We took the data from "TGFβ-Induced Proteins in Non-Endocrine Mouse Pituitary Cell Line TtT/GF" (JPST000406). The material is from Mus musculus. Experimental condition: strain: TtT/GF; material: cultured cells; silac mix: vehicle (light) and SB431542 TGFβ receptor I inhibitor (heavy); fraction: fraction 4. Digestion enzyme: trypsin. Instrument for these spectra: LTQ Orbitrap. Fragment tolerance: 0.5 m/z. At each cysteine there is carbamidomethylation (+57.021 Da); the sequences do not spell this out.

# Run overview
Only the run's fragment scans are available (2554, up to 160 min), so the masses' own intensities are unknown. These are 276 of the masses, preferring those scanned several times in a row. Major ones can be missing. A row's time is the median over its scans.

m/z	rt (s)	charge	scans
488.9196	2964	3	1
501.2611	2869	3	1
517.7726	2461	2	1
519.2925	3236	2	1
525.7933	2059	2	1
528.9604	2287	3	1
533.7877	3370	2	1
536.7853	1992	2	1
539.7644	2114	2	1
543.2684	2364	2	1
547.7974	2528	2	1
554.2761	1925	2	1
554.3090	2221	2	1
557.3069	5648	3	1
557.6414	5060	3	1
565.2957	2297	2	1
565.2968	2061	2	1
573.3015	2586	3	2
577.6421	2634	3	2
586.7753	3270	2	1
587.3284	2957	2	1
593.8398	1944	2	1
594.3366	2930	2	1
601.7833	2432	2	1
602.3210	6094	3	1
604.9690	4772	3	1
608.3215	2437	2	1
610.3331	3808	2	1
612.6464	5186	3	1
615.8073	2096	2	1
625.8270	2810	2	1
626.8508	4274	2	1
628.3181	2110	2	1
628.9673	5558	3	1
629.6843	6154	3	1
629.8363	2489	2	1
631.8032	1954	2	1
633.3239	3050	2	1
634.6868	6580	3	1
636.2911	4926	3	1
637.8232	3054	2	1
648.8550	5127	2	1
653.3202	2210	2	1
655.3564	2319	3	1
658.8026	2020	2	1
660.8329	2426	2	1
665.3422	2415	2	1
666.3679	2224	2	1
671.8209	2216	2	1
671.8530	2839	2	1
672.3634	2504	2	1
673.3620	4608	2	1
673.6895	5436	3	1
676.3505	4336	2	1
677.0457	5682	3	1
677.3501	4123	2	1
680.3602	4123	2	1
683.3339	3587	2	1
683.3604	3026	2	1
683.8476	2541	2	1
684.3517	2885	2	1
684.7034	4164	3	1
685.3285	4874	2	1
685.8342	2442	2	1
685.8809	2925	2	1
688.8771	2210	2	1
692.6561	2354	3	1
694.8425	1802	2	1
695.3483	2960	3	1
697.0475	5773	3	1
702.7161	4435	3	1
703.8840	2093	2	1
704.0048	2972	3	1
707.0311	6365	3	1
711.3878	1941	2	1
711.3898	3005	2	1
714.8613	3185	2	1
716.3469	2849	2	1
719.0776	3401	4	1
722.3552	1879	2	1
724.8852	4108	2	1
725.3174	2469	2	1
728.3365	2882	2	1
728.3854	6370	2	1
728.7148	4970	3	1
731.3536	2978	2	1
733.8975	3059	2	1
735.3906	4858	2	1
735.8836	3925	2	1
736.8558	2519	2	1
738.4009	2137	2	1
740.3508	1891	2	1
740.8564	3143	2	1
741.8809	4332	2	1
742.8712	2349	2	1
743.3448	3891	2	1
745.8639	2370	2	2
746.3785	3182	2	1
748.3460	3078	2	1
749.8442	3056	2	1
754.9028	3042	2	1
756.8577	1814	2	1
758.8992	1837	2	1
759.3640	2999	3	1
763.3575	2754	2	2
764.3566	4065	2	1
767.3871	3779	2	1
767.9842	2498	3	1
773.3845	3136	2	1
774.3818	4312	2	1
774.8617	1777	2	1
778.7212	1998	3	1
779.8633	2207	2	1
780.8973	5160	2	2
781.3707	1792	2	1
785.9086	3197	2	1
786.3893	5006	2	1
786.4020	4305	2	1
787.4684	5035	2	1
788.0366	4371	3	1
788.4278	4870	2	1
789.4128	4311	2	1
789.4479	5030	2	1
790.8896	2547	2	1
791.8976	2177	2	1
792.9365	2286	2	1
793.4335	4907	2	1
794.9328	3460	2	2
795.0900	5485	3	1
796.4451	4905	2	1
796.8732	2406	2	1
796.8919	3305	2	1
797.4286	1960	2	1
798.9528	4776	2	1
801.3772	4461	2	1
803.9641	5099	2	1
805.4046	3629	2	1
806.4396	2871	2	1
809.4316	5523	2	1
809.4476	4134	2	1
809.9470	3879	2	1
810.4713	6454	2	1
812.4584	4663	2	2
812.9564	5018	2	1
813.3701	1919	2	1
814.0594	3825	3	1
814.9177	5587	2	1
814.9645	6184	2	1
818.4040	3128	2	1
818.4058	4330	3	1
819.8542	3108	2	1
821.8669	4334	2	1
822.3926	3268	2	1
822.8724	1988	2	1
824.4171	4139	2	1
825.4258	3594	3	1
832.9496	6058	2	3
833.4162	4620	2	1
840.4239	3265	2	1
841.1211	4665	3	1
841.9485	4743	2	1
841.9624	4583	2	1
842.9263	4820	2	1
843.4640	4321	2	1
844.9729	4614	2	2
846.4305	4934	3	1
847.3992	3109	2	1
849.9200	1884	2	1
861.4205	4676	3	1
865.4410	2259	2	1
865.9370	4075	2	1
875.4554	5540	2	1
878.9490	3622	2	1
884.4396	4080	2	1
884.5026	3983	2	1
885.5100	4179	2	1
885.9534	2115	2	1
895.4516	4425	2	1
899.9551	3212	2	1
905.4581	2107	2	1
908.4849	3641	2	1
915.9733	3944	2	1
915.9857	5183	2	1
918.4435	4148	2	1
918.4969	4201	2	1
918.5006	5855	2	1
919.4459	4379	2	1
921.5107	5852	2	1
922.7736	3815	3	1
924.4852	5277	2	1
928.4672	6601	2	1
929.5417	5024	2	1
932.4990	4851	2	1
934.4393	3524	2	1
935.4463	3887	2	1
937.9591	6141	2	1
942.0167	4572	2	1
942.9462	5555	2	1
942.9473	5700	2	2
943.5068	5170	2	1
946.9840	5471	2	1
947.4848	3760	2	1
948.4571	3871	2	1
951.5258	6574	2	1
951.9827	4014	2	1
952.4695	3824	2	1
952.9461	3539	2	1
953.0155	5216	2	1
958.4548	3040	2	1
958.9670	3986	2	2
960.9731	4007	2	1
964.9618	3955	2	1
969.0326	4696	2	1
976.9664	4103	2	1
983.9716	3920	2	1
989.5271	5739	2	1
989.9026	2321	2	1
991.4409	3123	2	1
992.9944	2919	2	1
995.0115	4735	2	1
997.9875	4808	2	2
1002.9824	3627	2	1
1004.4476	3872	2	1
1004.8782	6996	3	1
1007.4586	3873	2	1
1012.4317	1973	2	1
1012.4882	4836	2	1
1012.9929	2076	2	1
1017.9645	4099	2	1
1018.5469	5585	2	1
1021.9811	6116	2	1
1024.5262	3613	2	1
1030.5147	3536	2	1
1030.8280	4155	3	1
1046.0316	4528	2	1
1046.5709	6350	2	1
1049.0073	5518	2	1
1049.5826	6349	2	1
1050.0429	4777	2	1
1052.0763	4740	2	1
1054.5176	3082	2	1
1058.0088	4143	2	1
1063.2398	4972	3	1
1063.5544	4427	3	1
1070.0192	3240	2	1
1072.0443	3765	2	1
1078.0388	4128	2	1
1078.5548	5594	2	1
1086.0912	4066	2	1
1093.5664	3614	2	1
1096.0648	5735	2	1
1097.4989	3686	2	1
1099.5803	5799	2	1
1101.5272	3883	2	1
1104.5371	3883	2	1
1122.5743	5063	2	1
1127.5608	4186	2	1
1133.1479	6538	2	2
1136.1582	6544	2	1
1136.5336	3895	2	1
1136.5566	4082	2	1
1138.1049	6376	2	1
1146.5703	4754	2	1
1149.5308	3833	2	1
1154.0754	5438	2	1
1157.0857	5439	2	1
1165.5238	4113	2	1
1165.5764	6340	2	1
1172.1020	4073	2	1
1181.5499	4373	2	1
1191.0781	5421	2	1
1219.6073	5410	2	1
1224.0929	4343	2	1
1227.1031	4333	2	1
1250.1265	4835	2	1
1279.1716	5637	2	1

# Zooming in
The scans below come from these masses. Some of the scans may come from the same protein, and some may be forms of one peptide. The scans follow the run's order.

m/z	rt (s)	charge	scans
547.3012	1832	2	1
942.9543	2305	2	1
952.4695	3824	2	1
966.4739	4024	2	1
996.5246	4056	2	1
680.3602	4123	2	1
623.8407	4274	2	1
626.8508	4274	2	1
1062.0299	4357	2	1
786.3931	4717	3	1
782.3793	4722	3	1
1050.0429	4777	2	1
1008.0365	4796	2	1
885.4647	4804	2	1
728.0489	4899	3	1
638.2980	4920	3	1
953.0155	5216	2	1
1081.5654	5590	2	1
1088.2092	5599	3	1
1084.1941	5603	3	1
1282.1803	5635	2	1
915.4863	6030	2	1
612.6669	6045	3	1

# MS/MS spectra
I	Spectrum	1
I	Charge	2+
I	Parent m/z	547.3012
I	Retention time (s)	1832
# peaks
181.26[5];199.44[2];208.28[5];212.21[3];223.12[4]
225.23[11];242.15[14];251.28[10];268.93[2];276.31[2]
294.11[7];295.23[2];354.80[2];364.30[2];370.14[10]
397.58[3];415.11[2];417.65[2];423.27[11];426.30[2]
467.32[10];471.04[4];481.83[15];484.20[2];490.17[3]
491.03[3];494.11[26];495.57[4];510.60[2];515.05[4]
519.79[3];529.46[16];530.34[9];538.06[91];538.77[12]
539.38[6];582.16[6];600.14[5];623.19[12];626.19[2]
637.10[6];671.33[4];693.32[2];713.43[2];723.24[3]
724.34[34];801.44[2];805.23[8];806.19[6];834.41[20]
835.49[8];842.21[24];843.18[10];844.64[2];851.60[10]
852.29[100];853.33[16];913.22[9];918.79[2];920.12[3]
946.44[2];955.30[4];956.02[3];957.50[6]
Peaks accounted for: 294.11 [y2 +LR[+6.0201]]; 423.27 [y3 +E]; 494.11 [y4 +A]; 623.19 [y5 +E]; 724.34 [y6 +T]; 852.29 [y7 +Q]; 242.15 [b2 +LQ]; 370.14 [b3 +Q]; 471.04 [b4 +T]; 600.14 [b5 +E]; 671.33 [b6 +A]; 913.22 [b8 +EL]; 834.41 [y7-18]; 481.83 [y8-18^2]; 582.16 [b5-18]; 538.06 [prec-18^2]; 835.49 [y7-18+i]; 853.33 [y7+i]
First choice: LQQTEAELR[+6.0201] (confidence 0.99)

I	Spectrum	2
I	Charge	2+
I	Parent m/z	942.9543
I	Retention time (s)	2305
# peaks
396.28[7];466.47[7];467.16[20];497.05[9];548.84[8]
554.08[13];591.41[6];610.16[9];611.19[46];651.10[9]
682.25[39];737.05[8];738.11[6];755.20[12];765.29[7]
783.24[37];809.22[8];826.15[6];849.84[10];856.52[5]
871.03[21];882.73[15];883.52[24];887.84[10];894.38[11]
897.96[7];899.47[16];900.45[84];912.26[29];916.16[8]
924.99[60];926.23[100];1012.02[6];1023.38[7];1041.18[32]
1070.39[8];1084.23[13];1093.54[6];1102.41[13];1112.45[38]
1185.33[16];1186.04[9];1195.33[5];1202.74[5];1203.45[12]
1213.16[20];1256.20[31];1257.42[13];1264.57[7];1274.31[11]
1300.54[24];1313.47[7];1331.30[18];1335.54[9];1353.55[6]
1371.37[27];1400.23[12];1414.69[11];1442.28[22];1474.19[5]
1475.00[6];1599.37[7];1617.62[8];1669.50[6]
Peaks accounted for: 396.28 [y3 +QSR[+6.0201]]; 467.16 [y4 +A]; 554.08 [y5 +S]; 611.19 [y6 +G]; 682.25 [y7 +A]; 783.24 [y8 +T]; 912.26 [y9 +E]; 1041.18 [y10 +E]; 1112.45 [y11 +A]; 1300.54 [y13 +ST]; 651.10 [y13^2]; 1371.37 [y14 +A]; 1442.28 [y15 +A]; 1102.41 [b12]; 1203.45 [b13 +T]; 1274.31 [b14 +A]; 1331.30 [b15 +G]; 1617.62 [b18 +SAQ]; 765.29 [y8-18]; 894.38 [y9-18]; 1023.38 [y10-18]; 1195.33 [y12-18]; 1353.55 [y14-18]; 497.05 [b6-17]; 755.20 [b9-18]; 826.15 [b10-18]; 1084.23 [b12-18]; 1185.33 [b13-18]; 1313.47 [b15-18]; 1599.37 [b18-18]
First choice: AGNSLAASTAEETAGSAQSR[+6.0201] (confidence 0.99)

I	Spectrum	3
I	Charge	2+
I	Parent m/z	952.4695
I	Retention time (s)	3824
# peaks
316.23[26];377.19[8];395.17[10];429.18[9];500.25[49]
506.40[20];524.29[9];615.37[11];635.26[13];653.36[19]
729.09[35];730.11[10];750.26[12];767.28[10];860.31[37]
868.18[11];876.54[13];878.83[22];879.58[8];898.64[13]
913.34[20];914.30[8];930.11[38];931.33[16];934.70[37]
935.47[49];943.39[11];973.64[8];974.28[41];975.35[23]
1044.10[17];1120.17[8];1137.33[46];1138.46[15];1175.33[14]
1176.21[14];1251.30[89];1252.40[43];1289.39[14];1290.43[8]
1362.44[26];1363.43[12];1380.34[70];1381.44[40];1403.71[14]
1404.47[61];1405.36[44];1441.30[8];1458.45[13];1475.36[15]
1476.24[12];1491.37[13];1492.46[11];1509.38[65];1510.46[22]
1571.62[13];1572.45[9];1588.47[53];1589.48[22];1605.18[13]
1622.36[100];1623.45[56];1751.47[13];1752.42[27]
Peaks accounted for: 429.18 [y3 +LYK[+6.0201]]; 500.25 [y4 +A]; 729.09 [y6 +ND]; 860.31 [y7 +M]; 974.28 [y8 +N]; 1137.33 [y9 +Y]; 1251.30 [y10 +N]; 1380.34 [y11 +E]; 1509.38 [y12 +E]; 1622.36 [y13 +L]; 878.83 [y14^2 +K[+6.0201]]; 395.17 [b3 +FK[+6.0201]L]; 524.29 [b4 +E]; 767.28 [b6 +EN]; 930.11 [b7 +Y]; 1044.10 [b8 +N]; 1175.33 [b9 +M]; 1289.39 [b10 +N]; 1404.47 [b11 +D]; 1475.36 [b12 +A]; 1588.47 [b13 +L]; 1751.47 [b14 +Y]; 1120.17 [y9-17]; 1362.44 [y11-18]; 1491.37 [y12-18]; 377.19 [b3-18]; 635.26 [b5-18]; 750.26 [b6-17]; 1458.45 [b12-17]; 943.39 [prec-18^2]; 730.11 [y6+i]; 975.35 [y8+i]; 1138.46 [y9+i]; 1252.40 [y10+i]; 1290.43 [b10+i]; 1363.43 [y11-18+i]; 1381.44 [y11+i]; 1405.36 [b11+i]; 1476.24 [b12+i]; 1492.46 [y12-18+i]; 1510.46 [y12+i]; 1589.48 [b13+i]; 1623.45 [y13+i]
First choice: FK[+6.0201]LEENYNMNDALYK[+6.0201] (confidence 0.99)

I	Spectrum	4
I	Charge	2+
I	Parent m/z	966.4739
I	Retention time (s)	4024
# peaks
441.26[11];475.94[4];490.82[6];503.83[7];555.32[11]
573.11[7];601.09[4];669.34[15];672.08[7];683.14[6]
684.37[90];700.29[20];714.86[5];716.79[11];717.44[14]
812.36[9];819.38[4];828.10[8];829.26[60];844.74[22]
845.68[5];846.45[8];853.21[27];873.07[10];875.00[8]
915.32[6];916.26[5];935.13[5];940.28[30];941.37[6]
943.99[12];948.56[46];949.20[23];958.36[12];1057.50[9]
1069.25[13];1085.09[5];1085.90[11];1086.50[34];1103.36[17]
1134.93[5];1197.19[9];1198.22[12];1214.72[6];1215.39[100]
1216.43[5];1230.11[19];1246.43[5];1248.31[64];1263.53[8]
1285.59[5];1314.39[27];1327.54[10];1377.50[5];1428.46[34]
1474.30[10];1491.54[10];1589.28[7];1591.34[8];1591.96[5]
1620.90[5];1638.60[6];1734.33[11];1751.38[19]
Peaks accounted for: 441.26 [y3 +FLR[+6.0201]]; 555.32 [y4 +N]; 669.34 [y5 +N]; 829.26 [y6 +C]; 958.36 [y7 +E]; 1086.50 [y8 +Q]; 1215.39 [y9 +E]; 1314.39 [y10 +V]; 1428.46 [y11 +N]; 714.86 [y11^2]; 1591.34 [y12 +Y]; 853.21 [y13^2 +N]; 717.44 [b6]; 846.45 [b7 +E]; 1103.36 [b9 +QE]; 1263.53 [b10 +C]; 1377.50 [b11 +N]; 1491.54 [b12 +N]; 1638.60 [b13 +F]; 812.36 [y6-17]; 1069.25 [y8-17]; 601.09 [b5-17]; 700.29 [b6-17]; 828.10 [b7-18]; 1246.43 [b10-17]; 1216.43 [y9+i]
First choice: IINYNVEQECNNFLR[+6.0201] (confidence 0.99)

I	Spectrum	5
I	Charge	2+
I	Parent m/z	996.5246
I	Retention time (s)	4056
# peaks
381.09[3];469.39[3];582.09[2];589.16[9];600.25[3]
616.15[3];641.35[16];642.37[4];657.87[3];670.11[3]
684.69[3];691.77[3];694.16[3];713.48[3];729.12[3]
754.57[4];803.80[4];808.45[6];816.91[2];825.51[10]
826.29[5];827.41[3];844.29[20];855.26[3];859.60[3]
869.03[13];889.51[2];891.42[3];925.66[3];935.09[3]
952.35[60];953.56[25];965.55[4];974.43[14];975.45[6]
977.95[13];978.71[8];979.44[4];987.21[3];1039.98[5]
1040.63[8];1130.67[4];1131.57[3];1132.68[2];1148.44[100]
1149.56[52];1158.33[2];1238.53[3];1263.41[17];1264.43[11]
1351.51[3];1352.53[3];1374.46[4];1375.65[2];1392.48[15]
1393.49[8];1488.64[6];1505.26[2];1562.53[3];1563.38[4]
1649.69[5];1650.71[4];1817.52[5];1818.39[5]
Peaks accounted for: 641.35 [y5]; 855.26 [y7 +TL]; 952.35 [y8 +P]; 1148.44 [y10 +PV]; 1263.41 [y11 +D]; 1392.48 [y12 +E]; 1562.53 [y14 +GI]; 1649.69 [y15 +S]; 825.51 [y15^2]; 869.03 [y16^2 +S]; 600.25 [b7]; 729.12 [b8 +E]; 844.29 [b9 +D]; 1238.53 [b13]; 1351.51 [b14 +L]; 1374.46 [y12-18]; 582.09 [b7-18]; 642.37 [y5+i]; 1149.56 [y10+i]; 1264.43 [y11+i]; 1393.49 [y12+i]; 1563.38 [y14+i]; 1650.71 [y15+i]
First choice: AAISSGIEDPVPTLHLTDR (confidence 0.99)

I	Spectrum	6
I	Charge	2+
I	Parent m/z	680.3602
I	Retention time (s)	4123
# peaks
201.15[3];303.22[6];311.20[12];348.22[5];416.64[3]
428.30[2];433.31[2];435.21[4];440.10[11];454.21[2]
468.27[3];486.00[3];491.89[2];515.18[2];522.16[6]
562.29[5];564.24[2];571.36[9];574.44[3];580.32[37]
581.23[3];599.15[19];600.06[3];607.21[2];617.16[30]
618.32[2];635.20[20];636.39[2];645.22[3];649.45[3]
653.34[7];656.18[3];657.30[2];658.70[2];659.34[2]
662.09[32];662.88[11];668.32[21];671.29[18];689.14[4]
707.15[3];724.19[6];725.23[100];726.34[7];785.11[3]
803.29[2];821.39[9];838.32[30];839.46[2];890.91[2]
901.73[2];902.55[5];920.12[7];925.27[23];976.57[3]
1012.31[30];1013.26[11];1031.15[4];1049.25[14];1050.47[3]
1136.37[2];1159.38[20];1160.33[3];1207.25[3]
Peaks accounted for: 311.20 [y3 +SAK[+6.0201]]; 440.10 [y4 +E]; 668.32 [y6 +EV]; 725.23 [y7 +G]; 838.32 [y8 +I]; 925.27 [y9 +S]; 1012.31 [y10 +S]; 1159.38 [y11 +F]; 580.32 [y11^2]; 201.15 [b2 +SL]; 348.22 [b3 +F]; 435.21 [b4 +S]; 635.20 [b6 +SI]; 1049.25 [b10]; 1136.37 [b11 +S]; 1207.25 [b12 +A]; 707.15 [y7-18]; 571.36 [y11-18^2]; 617.16 [b6-18]; 803.29 [b8-18]; 607.21 [a6]; 821.39 [b8 or y8-17]; 671.29 [prec-18^2]; 618.32 [b6-18+i]; 636.39 [b6+i]; 726.34 [y7+i]; 839.46 [y8+i]; 1013.26 [y10+i]; 1160.33 [y11+i]
First choice: SLFSSIGEVESAK[+6.0201] (confidence 0.99)

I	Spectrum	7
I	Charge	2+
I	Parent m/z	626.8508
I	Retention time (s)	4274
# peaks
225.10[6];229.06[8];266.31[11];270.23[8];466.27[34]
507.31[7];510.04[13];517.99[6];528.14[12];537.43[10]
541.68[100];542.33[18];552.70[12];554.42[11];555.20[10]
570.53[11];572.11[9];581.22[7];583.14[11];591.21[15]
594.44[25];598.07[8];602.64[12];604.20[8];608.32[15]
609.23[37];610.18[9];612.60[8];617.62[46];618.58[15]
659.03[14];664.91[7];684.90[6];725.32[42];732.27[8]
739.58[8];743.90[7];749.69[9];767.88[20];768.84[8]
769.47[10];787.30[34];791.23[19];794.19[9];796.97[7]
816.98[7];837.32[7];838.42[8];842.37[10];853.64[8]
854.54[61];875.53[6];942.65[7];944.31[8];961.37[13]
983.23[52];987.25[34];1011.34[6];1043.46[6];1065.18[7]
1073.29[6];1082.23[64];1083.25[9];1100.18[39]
Peaks accounted for: 266.31 [y2 +LK[+6.0201]]; 466.27 [y4 +SL]; 594.44 [y5 +Q]; 725.32 [y6 +M]; 854.54 [y7 +E]; 983.23 [y8 +E]; 1082.23 [y9 +V]; 541.68 [y9^2]; 591.21 [y10^2 +V]; 270.23 [b3 +AVV]; 528.14 [b5 +EE]; 659.03 [b6 +M]; 787.30 [b7 +Q]; 987.25 [b9 +SL]; 837.32 [y7-17]; 510.04 [b5-18]; 617.62 [prec-18^2]; 1083.25 [y9+i]
First choice: AVVEEMQSLLK[+6.0201] (confidence 0.99)

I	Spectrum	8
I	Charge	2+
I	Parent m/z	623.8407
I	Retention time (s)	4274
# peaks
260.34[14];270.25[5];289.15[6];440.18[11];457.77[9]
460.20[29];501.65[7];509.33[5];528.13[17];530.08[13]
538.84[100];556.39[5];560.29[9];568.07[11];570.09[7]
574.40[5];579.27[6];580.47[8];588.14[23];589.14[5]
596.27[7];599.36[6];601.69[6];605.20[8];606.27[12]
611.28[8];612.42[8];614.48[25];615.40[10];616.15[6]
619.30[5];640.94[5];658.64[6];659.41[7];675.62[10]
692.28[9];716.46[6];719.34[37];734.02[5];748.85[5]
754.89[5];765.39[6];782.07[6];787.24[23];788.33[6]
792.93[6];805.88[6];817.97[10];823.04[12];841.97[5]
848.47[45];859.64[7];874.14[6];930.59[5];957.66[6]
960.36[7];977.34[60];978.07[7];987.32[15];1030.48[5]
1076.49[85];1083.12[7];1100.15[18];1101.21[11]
Relative to scan 7, the neutral mass is about 6.02 Da lighter. Shared peaks include that scan's b5, b7 and b9. Moved by the same mass: that scan's y4 to 460.20, y6 to 719.34, y7 to 848.47, y8 to 977.34, y9 to 1076.49.
Peaks accounted for: 460.20 [y4]; 719.34 [y6 +MQ]; 848.47 [y7 +E]; 977.34 [y8 +E]; 1076.49 [y9 +V]; 538.84 [y9^2]; 528.13 [b5]; 787.24 [b7 +MQ]; 874.14 [b8 +S]; 987.32 [b9 +L]; 960.36 [y8-17]; 588.14 [y5 or y10^2]; 788.33 [b7+i]
First choice: AVVEEMQSLLK (confidence 0.99)

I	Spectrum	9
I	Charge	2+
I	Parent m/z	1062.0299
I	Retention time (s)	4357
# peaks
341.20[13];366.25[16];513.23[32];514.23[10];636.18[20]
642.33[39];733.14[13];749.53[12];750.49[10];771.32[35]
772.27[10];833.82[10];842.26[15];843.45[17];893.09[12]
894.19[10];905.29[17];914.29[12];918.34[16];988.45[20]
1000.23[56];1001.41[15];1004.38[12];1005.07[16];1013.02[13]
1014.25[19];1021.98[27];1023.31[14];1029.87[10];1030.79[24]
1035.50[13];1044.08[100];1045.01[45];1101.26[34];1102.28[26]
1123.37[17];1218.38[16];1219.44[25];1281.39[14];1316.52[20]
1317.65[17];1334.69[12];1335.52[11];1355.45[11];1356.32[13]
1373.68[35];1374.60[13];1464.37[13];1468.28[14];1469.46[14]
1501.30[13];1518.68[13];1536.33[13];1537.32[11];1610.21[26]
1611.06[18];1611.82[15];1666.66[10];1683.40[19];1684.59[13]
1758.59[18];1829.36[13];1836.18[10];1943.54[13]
Peaks accounted for: 366.25 [y3 +ANR[+6.0201]]; 513.23 [y4 +F]; 642.33 [y5 +E]; 771.32 [y6 +E]; 842.26 [y7 +A]; 1000.23 [y9 +GT]; 1101.26 [y10 +T]; 1316.52 [y12 +SQ]; 1373.68 [y13 +G]; 1005.07 [y18^2]; 341.20 [b3 +NII]; 1123.37 [b10]; 1518.68 [y14-18]; 1666.66 [y15-17]; 1004.38 [b9-18]; 1334.69 [b13-18]; 514.23 [y4+i]; 772.27 [y6+i]; 1001.41 [y9+i]; 1102.28 [y10+i]; 1317.65 [y12+i]; 1335.52 [b13-18+i]; 1374.60 [y13+i]
First choice: NIIVFYGSQTGTAEEFANR[+6.0201] (confidence 0.99)

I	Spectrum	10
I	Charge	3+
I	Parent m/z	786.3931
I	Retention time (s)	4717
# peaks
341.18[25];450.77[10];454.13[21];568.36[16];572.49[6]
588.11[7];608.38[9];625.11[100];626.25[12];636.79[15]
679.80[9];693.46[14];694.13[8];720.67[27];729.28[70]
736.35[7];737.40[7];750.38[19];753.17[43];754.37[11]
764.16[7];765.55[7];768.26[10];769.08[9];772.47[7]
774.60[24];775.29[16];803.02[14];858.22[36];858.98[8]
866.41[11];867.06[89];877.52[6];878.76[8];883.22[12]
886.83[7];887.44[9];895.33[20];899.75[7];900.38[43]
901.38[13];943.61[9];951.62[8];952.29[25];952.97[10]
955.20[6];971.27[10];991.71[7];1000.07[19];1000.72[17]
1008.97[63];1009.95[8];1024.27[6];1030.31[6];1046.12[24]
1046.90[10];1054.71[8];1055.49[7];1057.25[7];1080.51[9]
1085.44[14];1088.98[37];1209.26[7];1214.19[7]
Peaks accounted for: 341.18 [y2 +CR[+6.0201]]; 454.13 [y3 +L]; 568.36 [y4 +N]; 625.11 [y5 +G]; 753.17 [y6 +Q]; 900.38 [y7 +F]; 450.77 [y7^2]; 971.27 [y8 +A]; 1085.44 [y9 +N]; 772.47 [b7]; 1030.31 [b9 +EE]; 636.79 [b11^2 +IE]; 694.13 [b12^2 +N]; 803.02 [b14^2 +AF]; 867.06 [b15^2 +Q]; 895.33 [b16^2 +G]; 952.29 [b17^2 +N]; 1008.97 [b18^2 +L]; 1088.98 [b19^2 +C]; 736.35 [y6-17]; 1046.12 [y18-18^2]; 943.61 [b17-18^2]; 1000.07 [b18-18^2]; 729.28 [b13^2 or y12^2]; 626.25 [y5+i]
First choice: NK[+6.0201]PEPTVEEIENAFQGNLCR[+6.0201] (confidence 0.99)

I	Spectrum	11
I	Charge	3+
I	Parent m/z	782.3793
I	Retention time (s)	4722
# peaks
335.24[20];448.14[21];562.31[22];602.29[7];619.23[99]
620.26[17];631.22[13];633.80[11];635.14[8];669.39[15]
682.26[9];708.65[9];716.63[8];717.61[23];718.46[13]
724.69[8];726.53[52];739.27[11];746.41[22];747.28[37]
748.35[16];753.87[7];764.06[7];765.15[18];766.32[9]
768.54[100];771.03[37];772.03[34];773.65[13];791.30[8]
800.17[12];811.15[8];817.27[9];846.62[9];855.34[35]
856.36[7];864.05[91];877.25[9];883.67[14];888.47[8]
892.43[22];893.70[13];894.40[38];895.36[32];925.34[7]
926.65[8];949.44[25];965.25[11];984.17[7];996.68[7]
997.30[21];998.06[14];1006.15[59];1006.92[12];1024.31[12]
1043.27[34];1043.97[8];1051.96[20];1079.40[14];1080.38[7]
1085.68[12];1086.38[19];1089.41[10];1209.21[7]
Peaks accounted for: 335.24 [y2 +CR]; 448.14 [y3 +L]; 562.31 [y4 +N]; 619.23 [y5 +G]; 747.28 [y6 +Q]; 894.40 [y7 +F]; 1079.40 [y9 +NA]; 1051.96 [y18^2]; 1024.31 [b9]; 633.80 [b11^2 +IE]; 726.53 [b13^2 +NA]; 800.17 [b14^2 +F]; 864.05 [b15^2 +Q]; 892.43 [b16^2 +G]; 949.44 [b17^2 +N]; 1006.15 [b18^2 +L]; 602.29 [y5-17]; 855.34 [b15-18^2 or b15-17^2]; 620.26 [y5+i]; 1080.38 [y9+i]
First choice: NKPEPTVEEIENAFQGNLCR (confidence 0.99)

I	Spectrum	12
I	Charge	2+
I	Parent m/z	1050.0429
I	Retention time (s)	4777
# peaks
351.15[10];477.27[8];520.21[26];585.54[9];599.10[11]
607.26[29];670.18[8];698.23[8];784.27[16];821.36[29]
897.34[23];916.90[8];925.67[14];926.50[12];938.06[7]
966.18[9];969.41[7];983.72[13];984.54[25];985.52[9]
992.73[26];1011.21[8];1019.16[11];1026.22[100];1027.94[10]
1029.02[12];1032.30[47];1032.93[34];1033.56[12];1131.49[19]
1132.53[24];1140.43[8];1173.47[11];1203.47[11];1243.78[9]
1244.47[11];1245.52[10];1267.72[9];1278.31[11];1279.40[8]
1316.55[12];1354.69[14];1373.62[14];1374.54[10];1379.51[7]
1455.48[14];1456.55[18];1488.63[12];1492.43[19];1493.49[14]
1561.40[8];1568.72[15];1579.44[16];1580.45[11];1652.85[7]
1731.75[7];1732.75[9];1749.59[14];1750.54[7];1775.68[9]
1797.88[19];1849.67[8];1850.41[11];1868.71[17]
Peaks accounted for: 520.21 [y5]; 607.26 [y6 +S]; 821.36 [y8 +TL]; 984.54 [y9 +Y]; 1131.49 [y10 +F]; 1244.47 [y11 +I]; 1373.62 [y12 +E]; 1488.63 [y13 +D]; 1379.51 [b11]; 1775.68 [b15]; 698.23 [a6]; 985.52 [y9+i]; 1245.52 [y11+i]; 1374.54 [y12+i]
First choice: DK[+6.0201]PTYDEIFYTLSPVNGK[+6.0201] (confidence 0.99)

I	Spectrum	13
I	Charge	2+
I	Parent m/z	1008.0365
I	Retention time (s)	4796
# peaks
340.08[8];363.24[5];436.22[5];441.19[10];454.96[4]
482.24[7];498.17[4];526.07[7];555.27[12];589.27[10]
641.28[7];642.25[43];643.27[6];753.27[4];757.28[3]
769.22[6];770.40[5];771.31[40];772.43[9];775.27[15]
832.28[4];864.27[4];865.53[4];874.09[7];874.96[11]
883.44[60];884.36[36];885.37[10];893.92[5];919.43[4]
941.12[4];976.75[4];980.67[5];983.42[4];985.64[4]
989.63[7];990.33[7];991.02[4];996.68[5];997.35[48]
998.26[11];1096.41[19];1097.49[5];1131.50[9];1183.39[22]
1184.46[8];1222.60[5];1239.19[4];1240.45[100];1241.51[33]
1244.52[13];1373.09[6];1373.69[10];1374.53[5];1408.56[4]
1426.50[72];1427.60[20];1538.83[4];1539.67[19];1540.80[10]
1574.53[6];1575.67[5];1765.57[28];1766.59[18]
Peaks accounted for: 441.19 [y3 +PYR[+6.0201]]; 555.27 [y4 +N]; 642.25 [y5 +S]; 771.31 [y6 +E]; 997.35 [y8 +LL]; 1096.41 [y9 +V]; 1183.39 [y10 +S]; 1240.45 [y11 +G]; 1426.50 [y12 +W]; 1539.67 [y13 +L]; 1765.57 [y15 +PE]; 883.44 [y15^2]; 941.12 [y16^2 +D]; 589.27 [b5]; 775.27 [b6 +W]; 832.28 [b7 +G]; 919.43 [b8 +S]; 1131.50 [b10 +VL]; 1244.52 [b11 +L]; 1373.69 [b12 +E]; 1574.53 [b14 +SN]; 753.27 [y6-18]; 1222.60 [y11-18]; 1408.56 [y12-18]; 757.28 [b6-18]; 990.33 [a9]; 643.27 [y5+i]; 772.43 [y6+i]; 998.26 [y8+i]; 1097.49 [y9+i]; 1184.46 [y10+i]; 1241.51 [y11+i]; 1374.53 [b12+i]; 1427.60 [y12+i]; 1540.80 [y13+i]; 1575.67 [b14+i]; 1766.59 [y15+i]
First choice: K[+6.0201]DPELWGSVLLESNPYR[+6.0201] (confidence 0.99)

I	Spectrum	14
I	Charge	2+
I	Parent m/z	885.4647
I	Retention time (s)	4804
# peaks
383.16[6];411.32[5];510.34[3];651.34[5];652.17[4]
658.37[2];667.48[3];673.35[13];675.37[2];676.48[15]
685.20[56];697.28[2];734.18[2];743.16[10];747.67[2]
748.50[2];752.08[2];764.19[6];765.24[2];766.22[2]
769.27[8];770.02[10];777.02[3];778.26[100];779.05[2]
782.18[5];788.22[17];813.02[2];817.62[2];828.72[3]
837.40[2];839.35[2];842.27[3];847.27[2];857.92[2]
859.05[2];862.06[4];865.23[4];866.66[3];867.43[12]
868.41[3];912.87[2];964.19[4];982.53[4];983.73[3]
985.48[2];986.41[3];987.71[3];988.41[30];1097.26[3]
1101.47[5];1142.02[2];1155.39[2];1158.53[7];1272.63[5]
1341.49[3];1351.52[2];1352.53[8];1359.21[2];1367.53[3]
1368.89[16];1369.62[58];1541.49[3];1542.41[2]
Peaks accounted for: 411.32 [y3 +TER[+6.0201]]; 510.34 [y4 +V]; 673.35 [y5 +Y]; 788.22 [y6 +D]; 988.41 [y8 +TV]; 1101.47 [y9 +L]; 1158.53 [y10 +G]; 1272.63 [y11 +N]; 1369.62 [y12 +P]; 685.20 [y12^2]; 778.26 [y13^2 +W]; 782.18 [b7]; 982.53 [b9 +TV]; 1351.52 [y12-18]; 1352.53 [y12-17]; 676.48 [y12-18^2]; 383.16 [b3-18]; 651.34 [b6-18]; 764.19 [b7-18]; 865.23 [b8-18]; 1341.49 [b12-18]
First choice: ITWPNGLTVDYVTER[+6.0201] (confidence 0.99)

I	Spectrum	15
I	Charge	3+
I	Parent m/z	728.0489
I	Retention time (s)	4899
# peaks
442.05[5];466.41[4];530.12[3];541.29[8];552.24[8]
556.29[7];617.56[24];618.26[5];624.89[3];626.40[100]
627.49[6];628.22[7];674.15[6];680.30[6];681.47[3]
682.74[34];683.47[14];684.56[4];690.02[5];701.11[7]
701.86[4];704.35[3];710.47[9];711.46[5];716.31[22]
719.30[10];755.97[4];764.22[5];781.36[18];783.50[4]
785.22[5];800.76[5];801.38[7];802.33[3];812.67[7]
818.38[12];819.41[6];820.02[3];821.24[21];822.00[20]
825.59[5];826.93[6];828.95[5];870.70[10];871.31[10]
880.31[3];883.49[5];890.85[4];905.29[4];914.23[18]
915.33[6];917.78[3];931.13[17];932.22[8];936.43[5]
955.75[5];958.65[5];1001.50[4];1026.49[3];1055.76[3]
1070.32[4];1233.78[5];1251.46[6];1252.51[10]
Peaks accounted for: 552.24 [y4]; 680.30 [y5 +Q]; 781.36 [y6 +T]; 1026.49 [y8 +NM]; 1251.46 [y10 +PQ]; 626.40 [y10^2]; 682.74 [y11^2 +L]; 821.24 [y13^2 +NY]; 870.70 [y14^2 +V]; 541.29 [b5]; 818.38 [b7 +NY]; 1001.50 [b17^2]; 801.38 [b7-17]; 681.47 [y5+i]; 802.33 [b7-17+i]; 819.41 [b7+i]
First choice: TNLIVNYLPQNMTQEELR[+6.0201] (confidence 0.99)

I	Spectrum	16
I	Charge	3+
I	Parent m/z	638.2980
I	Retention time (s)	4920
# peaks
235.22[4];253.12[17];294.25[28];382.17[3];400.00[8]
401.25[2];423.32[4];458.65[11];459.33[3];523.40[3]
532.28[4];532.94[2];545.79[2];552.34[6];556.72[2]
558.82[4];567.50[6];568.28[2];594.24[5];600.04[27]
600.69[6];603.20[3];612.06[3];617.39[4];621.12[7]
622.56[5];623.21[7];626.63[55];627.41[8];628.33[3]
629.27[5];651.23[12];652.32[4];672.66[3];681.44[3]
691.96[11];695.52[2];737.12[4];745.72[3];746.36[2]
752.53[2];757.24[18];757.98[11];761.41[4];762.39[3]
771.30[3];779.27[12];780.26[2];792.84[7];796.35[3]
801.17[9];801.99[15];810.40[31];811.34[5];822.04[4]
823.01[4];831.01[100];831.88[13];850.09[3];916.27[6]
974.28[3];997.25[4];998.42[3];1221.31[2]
Peaks accounted for: 294.25 [y2 +IR[+6.0201]]; 552.34 [y4 +EE]; 651.23 [y5 +V]; 779.27 [y6 +Q]; 916.27 [y7 +H]; 458.65 [y7^2]; 532.28 [y8^2 +F]; 691.96 [y11^2 +DGF]; 757.24 [y12^2 +M]; 831.01 [y13^2 +F]; 600.04 [y14^3 +H]; 253.12 [b2 +DH]; 400.00 [b3 +F]; 850.09 [b7]; 997.25 [b8 +F]; 745.72 [b12^2]; 810.40 [b13^2 +E]; 801.17 [b13-18^2]; 652.32 [y5+i]; 780.26 [y6+i]; 998.42 [b8+i]
First choice: DHFMDGFFHQVEEIR[+6.0201] (confidence 0.99)

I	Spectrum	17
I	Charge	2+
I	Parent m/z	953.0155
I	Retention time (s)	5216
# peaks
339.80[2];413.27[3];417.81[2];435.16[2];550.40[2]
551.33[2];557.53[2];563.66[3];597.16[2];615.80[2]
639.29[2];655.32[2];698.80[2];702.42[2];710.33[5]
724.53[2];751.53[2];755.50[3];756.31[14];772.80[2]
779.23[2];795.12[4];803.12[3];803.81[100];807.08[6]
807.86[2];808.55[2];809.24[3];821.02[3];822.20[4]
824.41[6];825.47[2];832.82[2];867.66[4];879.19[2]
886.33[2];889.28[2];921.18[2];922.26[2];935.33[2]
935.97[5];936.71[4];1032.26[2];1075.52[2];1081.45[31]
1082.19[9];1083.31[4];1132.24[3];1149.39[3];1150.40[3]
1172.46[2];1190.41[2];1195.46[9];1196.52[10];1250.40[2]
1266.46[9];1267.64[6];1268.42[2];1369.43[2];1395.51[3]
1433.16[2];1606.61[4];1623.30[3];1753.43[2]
Peaks accounted for: 413.27 [y3 +FLK[+6.0201]]; 655.32 [y5 +NQ]; 756.31 [y6 +T]; 1081.45 [y9 +PEV]; 1195.46 [y10 +N]; 1266.46 [y11 +A]; 1395.51 [y12 +E]; 803.81 [y14^2 +PL]; 639.29 [b5]; 710.33 [b6 +A]; 824.41 [b7 +N]; 1149.39 [b10 +PEV]; 807.08 [b7-17]; 1032.26 [b9-18]; 825.47 [b7+i]; 1267.64 [y11+i]
First choice: WLPLEANPEVTNQFLK[+6.0201] (confidence 0.99)

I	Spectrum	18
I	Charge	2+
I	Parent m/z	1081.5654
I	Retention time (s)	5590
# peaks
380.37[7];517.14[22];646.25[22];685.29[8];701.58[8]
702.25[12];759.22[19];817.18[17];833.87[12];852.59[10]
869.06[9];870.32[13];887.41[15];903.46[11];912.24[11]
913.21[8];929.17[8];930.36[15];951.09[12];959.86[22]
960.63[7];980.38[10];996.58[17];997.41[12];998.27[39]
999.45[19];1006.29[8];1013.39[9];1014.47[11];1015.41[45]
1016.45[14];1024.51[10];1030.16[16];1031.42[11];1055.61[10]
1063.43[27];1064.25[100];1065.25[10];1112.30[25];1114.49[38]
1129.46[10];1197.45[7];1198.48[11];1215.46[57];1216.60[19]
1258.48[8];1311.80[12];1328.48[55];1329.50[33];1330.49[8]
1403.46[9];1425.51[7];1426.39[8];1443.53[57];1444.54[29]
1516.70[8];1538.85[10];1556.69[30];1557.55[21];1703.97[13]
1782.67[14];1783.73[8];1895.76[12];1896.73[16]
Peaks accounted for: 380.37 [y3 +LNK[+6.0201]]; 517.14 [y4 +H]; 646.25 [y5 +E]; 759.22 [y6 +I]; 887.41 [y7 +Q]; 1015.41 [y8 +Q]; 1114.49 [y9 +V]; 1215.46 [y10 +T]; 1328.48 [y11 +L]; 1443.53 [y12 +D]; 1556.69 [y13 +L]; 1703.97 [y14 +F]; 852.59 [y14^2]; 959.86 [y16^2 +NT]; 1024.51 [y17^2 +E]; 1403.46 [b12]; 1516.70 [b13 +I]; 1782.67 [b15 +EH]; 1895.76 [b16 +L]; 870.32 [y7-17]; 998.27 [y8-17]; 1197.45 [y10-18]; 1198.48 [y10-17]; 1425.51 [y12-18]; 951.09 [y16-18^2]; 702.25 [b6-17]; 817.18 [b7-17]; 929.17 [b8-18]; 930.36 [b8-17]; 1031.42 [b9-17]; 1129.46 [b10-18]; 1258.48 [b11-17]; 999.45 [y8-17+i]; 1016.45 [y8+i]; 1216.60 [y10+i]; 1329.50 [y11+i]; 1444.54 [y12+i]; 1557.55 [y13+i]; 1783.73 [b15+i]; 1896.73 [b16+i]
First choice: NENTFLDLTVQQIEHLNK[+6.0201] (confidence 0.99)

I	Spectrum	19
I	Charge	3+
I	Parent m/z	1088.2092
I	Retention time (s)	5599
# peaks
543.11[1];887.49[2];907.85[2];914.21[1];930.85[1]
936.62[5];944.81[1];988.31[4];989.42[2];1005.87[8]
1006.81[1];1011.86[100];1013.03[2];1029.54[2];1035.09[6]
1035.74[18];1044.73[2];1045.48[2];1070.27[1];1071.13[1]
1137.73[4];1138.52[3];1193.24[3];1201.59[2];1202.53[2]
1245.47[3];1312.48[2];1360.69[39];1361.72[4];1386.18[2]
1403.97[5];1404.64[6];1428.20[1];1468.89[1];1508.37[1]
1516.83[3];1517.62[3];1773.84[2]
Peaks accounted for: 887.49 [y18^2]; 1045.48 [y21^2 +LSD]; 1202.53 [y23^2 +QW]; 1360.69 [y26^2 +PGY]; 907.85 [y26^3]; 1404.64 [y27^2 +S]; 1517.62 [y29^2 +PE]; 1011.86 [y29^3]; 1035.74 [y30^3 +A]; 1193.24 [y23-18^2]; 1005.87 [y29-18^3]
First choice: SAAPESPGYQWLSDGSGVFEIAEASGVR[+6.0201]PGTK[+6.0201] (confidence 0.90)

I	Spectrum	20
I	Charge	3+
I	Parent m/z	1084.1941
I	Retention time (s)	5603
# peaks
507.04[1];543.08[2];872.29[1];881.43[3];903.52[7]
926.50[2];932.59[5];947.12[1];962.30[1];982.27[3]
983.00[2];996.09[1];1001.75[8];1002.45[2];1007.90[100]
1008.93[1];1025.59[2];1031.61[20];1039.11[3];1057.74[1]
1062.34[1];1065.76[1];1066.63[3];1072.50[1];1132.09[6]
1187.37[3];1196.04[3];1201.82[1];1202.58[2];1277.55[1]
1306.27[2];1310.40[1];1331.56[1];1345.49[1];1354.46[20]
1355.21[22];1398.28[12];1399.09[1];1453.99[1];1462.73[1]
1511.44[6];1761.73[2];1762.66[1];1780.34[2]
Compared with scan 19, the neutral mass is about 12.05 Da lighter. Shifted by that mass, divided by the ion's charge: that scan's y18^2 to 881.43, y21^2 to 1039.11, y23^2 to 1196.04, y26^2 to 1354.46, y26^3 to 903.52.
Peaks accounted for: 881.43 [y18^2]; 982.27 [y20^2 +SD]; 1039.11 [y21^2 +L]; 1132.09 [y22^2 +W]; 1196.04 [y23^2 +Q]; 1354.46 [y26^2 +PGY]; 903.52 [y26^3]; 1398.28 [y27^2 +S]; 932.59 [y27^3]; 1511.44 [y29^2 +PE]; 1007.90 [y29^3]; 1031.61 [y30^3 +A]
First choice: SAAPESPGYQWLSDGSGVFEIAEASGVRPGTK (confidence 0.90)

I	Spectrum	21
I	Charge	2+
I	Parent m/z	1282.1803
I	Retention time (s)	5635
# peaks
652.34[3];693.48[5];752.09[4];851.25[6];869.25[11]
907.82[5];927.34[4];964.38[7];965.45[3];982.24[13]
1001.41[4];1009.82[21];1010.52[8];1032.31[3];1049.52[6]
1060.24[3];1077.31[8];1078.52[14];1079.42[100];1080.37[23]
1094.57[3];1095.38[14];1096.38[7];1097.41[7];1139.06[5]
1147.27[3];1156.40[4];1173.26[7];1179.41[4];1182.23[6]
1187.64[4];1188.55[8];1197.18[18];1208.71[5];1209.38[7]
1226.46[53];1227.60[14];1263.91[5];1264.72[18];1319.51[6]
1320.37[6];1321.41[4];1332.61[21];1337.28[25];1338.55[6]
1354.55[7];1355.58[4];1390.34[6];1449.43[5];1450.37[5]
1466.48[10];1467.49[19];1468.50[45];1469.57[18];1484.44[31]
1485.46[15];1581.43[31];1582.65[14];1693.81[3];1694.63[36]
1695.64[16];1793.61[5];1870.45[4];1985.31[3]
Peaks accounted for: 1079.42 [y9]; 1226.46 [y10 +F]; 1354.55 [y11 +Q]; 1468.50 [y12 +N]; 1581.43 [y13 +L]; 1694.63 [y14 +L]; 1793.61 [y15 +V]; 1009.82 [y17^2 +PQ]; 869.25 [b8]; 1095.38 [b10 +LL]; 1484.44 [b13 +NQF]; 1870.45 [b16 +PCE]; 752.09 [b7-18]; 851.25 [b8-18]; 1077.31 [b10-18]; 1078.52 [b10-17]; 1319.51 [b12-18]; 1466.48 [b13-18]; 1467.49 [b13-17]; 982.24 [y8 or b9]; 1337.28 [b12 or y11-17]; 1080.37 [y9+i]; 1096.38 [b10+i]; 1227.60 [y10+i]; 1355.58 [y11+i]; 1469.57 [y12+i]; 1485.46 [b13+i]; 1695.64 [y14+i]
First choice: LSQESPQVLLNQFPCENLLTVK[+6.0201] (confidence 0.99)

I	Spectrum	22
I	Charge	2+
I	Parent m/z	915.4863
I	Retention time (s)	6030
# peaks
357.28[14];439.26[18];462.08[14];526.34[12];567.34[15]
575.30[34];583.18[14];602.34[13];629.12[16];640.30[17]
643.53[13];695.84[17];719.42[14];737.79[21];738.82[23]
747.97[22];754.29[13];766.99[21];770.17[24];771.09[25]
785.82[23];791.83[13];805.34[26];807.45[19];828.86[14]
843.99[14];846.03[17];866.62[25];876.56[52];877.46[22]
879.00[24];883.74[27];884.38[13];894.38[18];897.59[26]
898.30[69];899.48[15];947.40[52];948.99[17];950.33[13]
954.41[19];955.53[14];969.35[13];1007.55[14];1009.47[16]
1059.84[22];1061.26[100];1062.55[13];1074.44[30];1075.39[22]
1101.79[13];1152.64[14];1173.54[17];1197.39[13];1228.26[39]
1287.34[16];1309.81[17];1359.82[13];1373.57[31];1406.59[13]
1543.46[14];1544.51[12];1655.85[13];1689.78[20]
Peaks accounted for: 805.34 [y6]; 876.56 [y7 +A]; 947.40 [y8 +A]; 1173.54 [y10 +II]; 954.41 [b10]; 1655.85 [b16]; 640.30 [b7-17]; 1007.55 [b11-18]; 877.46 [y7+i]; 955.53 [b10+i]
First choice: MVGGIAQIIAAQEEMLR (confidence 0.90)

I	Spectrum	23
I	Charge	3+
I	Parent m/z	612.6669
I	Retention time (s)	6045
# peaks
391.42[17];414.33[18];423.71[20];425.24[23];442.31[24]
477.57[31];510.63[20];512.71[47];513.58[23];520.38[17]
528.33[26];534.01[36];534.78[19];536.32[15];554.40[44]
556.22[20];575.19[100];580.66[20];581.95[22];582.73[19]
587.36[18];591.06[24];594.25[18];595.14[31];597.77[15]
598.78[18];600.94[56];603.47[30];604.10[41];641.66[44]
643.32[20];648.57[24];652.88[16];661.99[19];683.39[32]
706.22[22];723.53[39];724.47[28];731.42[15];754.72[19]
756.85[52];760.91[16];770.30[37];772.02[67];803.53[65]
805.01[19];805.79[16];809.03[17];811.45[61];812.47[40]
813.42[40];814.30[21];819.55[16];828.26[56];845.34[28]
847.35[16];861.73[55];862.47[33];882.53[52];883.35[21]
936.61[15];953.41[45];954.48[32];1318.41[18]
Relative to scan 22, the neutral mass is about 6.02 Da heavier. Moved by the same mass: scan 22's y6 to 811.45, y7 to 882.53, y8 to 953.41.
Peaks accounted for: 425.24 [y3 +MLR[+6.0201]]; 554.40 [y4 +E]; 683.39 [y5 +E]; 811.45 [y6 +Q]; 882.53 [y7 +A]; 953.41 [y8 +A]; 477.57 [y8^2]; 534.01 [y9^2 +I]; 803.53 [y15^2]; 770.30 [b8]; 442.31 [b9^2 +I]; 641.66 [b13^2]; 772.02 [b15^2 +EM]; 828.26 [b16^2 +L]; 536.32 [y4-18]; 819.55 [b16-18^2]; 936.61 [b10-18 or y8-17]; 812.47 [y6+i]; 883.35 [y7+i]
First choice: MVGGIAQIIAAQEEMLR[+6.0201] (confidence 0.99)

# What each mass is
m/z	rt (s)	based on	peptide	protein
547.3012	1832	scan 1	LQQTEAELR[+6.0201]	Vars1
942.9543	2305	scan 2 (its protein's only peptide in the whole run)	AGNSLAASTAEETAGSAQSR[+6.0201]	Lamb2 (rests on one peptide)
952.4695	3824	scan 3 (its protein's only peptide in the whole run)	FK[+6.0201]LEENYNMNDALYK[+6.0201]	Serpinb6 (rests on one peptide)
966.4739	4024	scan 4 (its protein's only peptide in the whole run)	IINYNVEQECNNFLR[+6.0201]	Washc5 (rests on one peptide)
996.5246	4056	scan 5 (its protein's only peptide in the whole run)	AAISSGIEDPVPTLHLTDR	Cnot3 (rests on one peptide)
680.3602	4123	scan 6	SLFSSIGEVESAK[+6.0201]	Elavl1
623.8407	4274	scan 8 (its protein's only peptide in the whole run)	AVVEEMQSLLK	Tbl2 (rests on one peptide)
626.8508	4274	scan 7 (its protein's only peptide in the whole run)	AVVEEMQSLLK[+6.0201]	Tbl2 (rests on one peptide)
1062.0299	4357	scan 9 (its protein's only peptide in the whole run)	NIIVFYGSQTGTAEEFANR[+6.0201]	Por (rests on one peptide)
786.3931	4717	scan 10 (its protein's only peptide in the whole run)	NK[+6.0201]PEPTVEEIENAFQGNLCR[+6.0201]	Xdh (rests on one peptide)
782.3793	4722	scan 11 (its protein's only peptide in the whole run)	NKPEPTVEEIENAFQGNLCR	Xdh (rests on one peptide)
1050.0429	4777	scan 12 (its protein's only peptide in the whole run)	DK[+6.0201]PTYDEIFYTLSPVNGK[+6.0201]	Ehd1 (rests on one peptide)
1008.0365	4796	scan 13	K[+6.0201]DPELWGSVLLESNPYR[+6.0201]	Cltc
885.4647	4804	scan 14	ITWPNGLTVDYVTER[+6.0201]	Lrp1
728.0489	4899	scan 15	TNLIVNYLPQNMTQEELR[+6.0201]	Elavl1
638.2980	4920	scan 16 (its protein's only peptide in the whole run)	DHFMDGFFHQVEEIR[+6.0201]	Stx2 (rests on one peptide)
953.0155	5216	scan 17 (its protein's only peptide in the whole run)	WLPLEANPEVTNQFLK[+6.0201]	Uchl3 (or a close relative) (rests on one peptide)
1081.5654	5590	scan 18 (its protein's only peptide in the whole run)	NENTFLDLTVQQIEHLNK[+6.0201]	Ugp2 (rests on one peptide)
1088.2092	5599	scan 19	SAAPESPGYQWLSDGSGVFEIAEASGVR[+6.0201]PGTK[+6.0201]	Trap1
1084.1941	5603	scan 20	SAAPESPGYQWLSDGSGVFEIAEASGVRPGTK	Trap1
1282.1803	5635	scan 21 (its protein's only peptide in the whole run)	LSQESPQVLLNQFPCENLLTVK[+6.0201]	Ttll12 (rests on one peptide)
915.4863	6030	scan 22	MVGGIAQIIAAQEEMLR	Tln1
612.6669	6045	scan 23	MVGGIAQIIAAQEEMLR[+6.0201]	Tln1

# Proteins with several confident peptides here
- Scans 6 and 15: 2 peptides of ELAV-like protein 1 (Elavl1, P70372). These scans cover residues 20-50 of its 326 residues.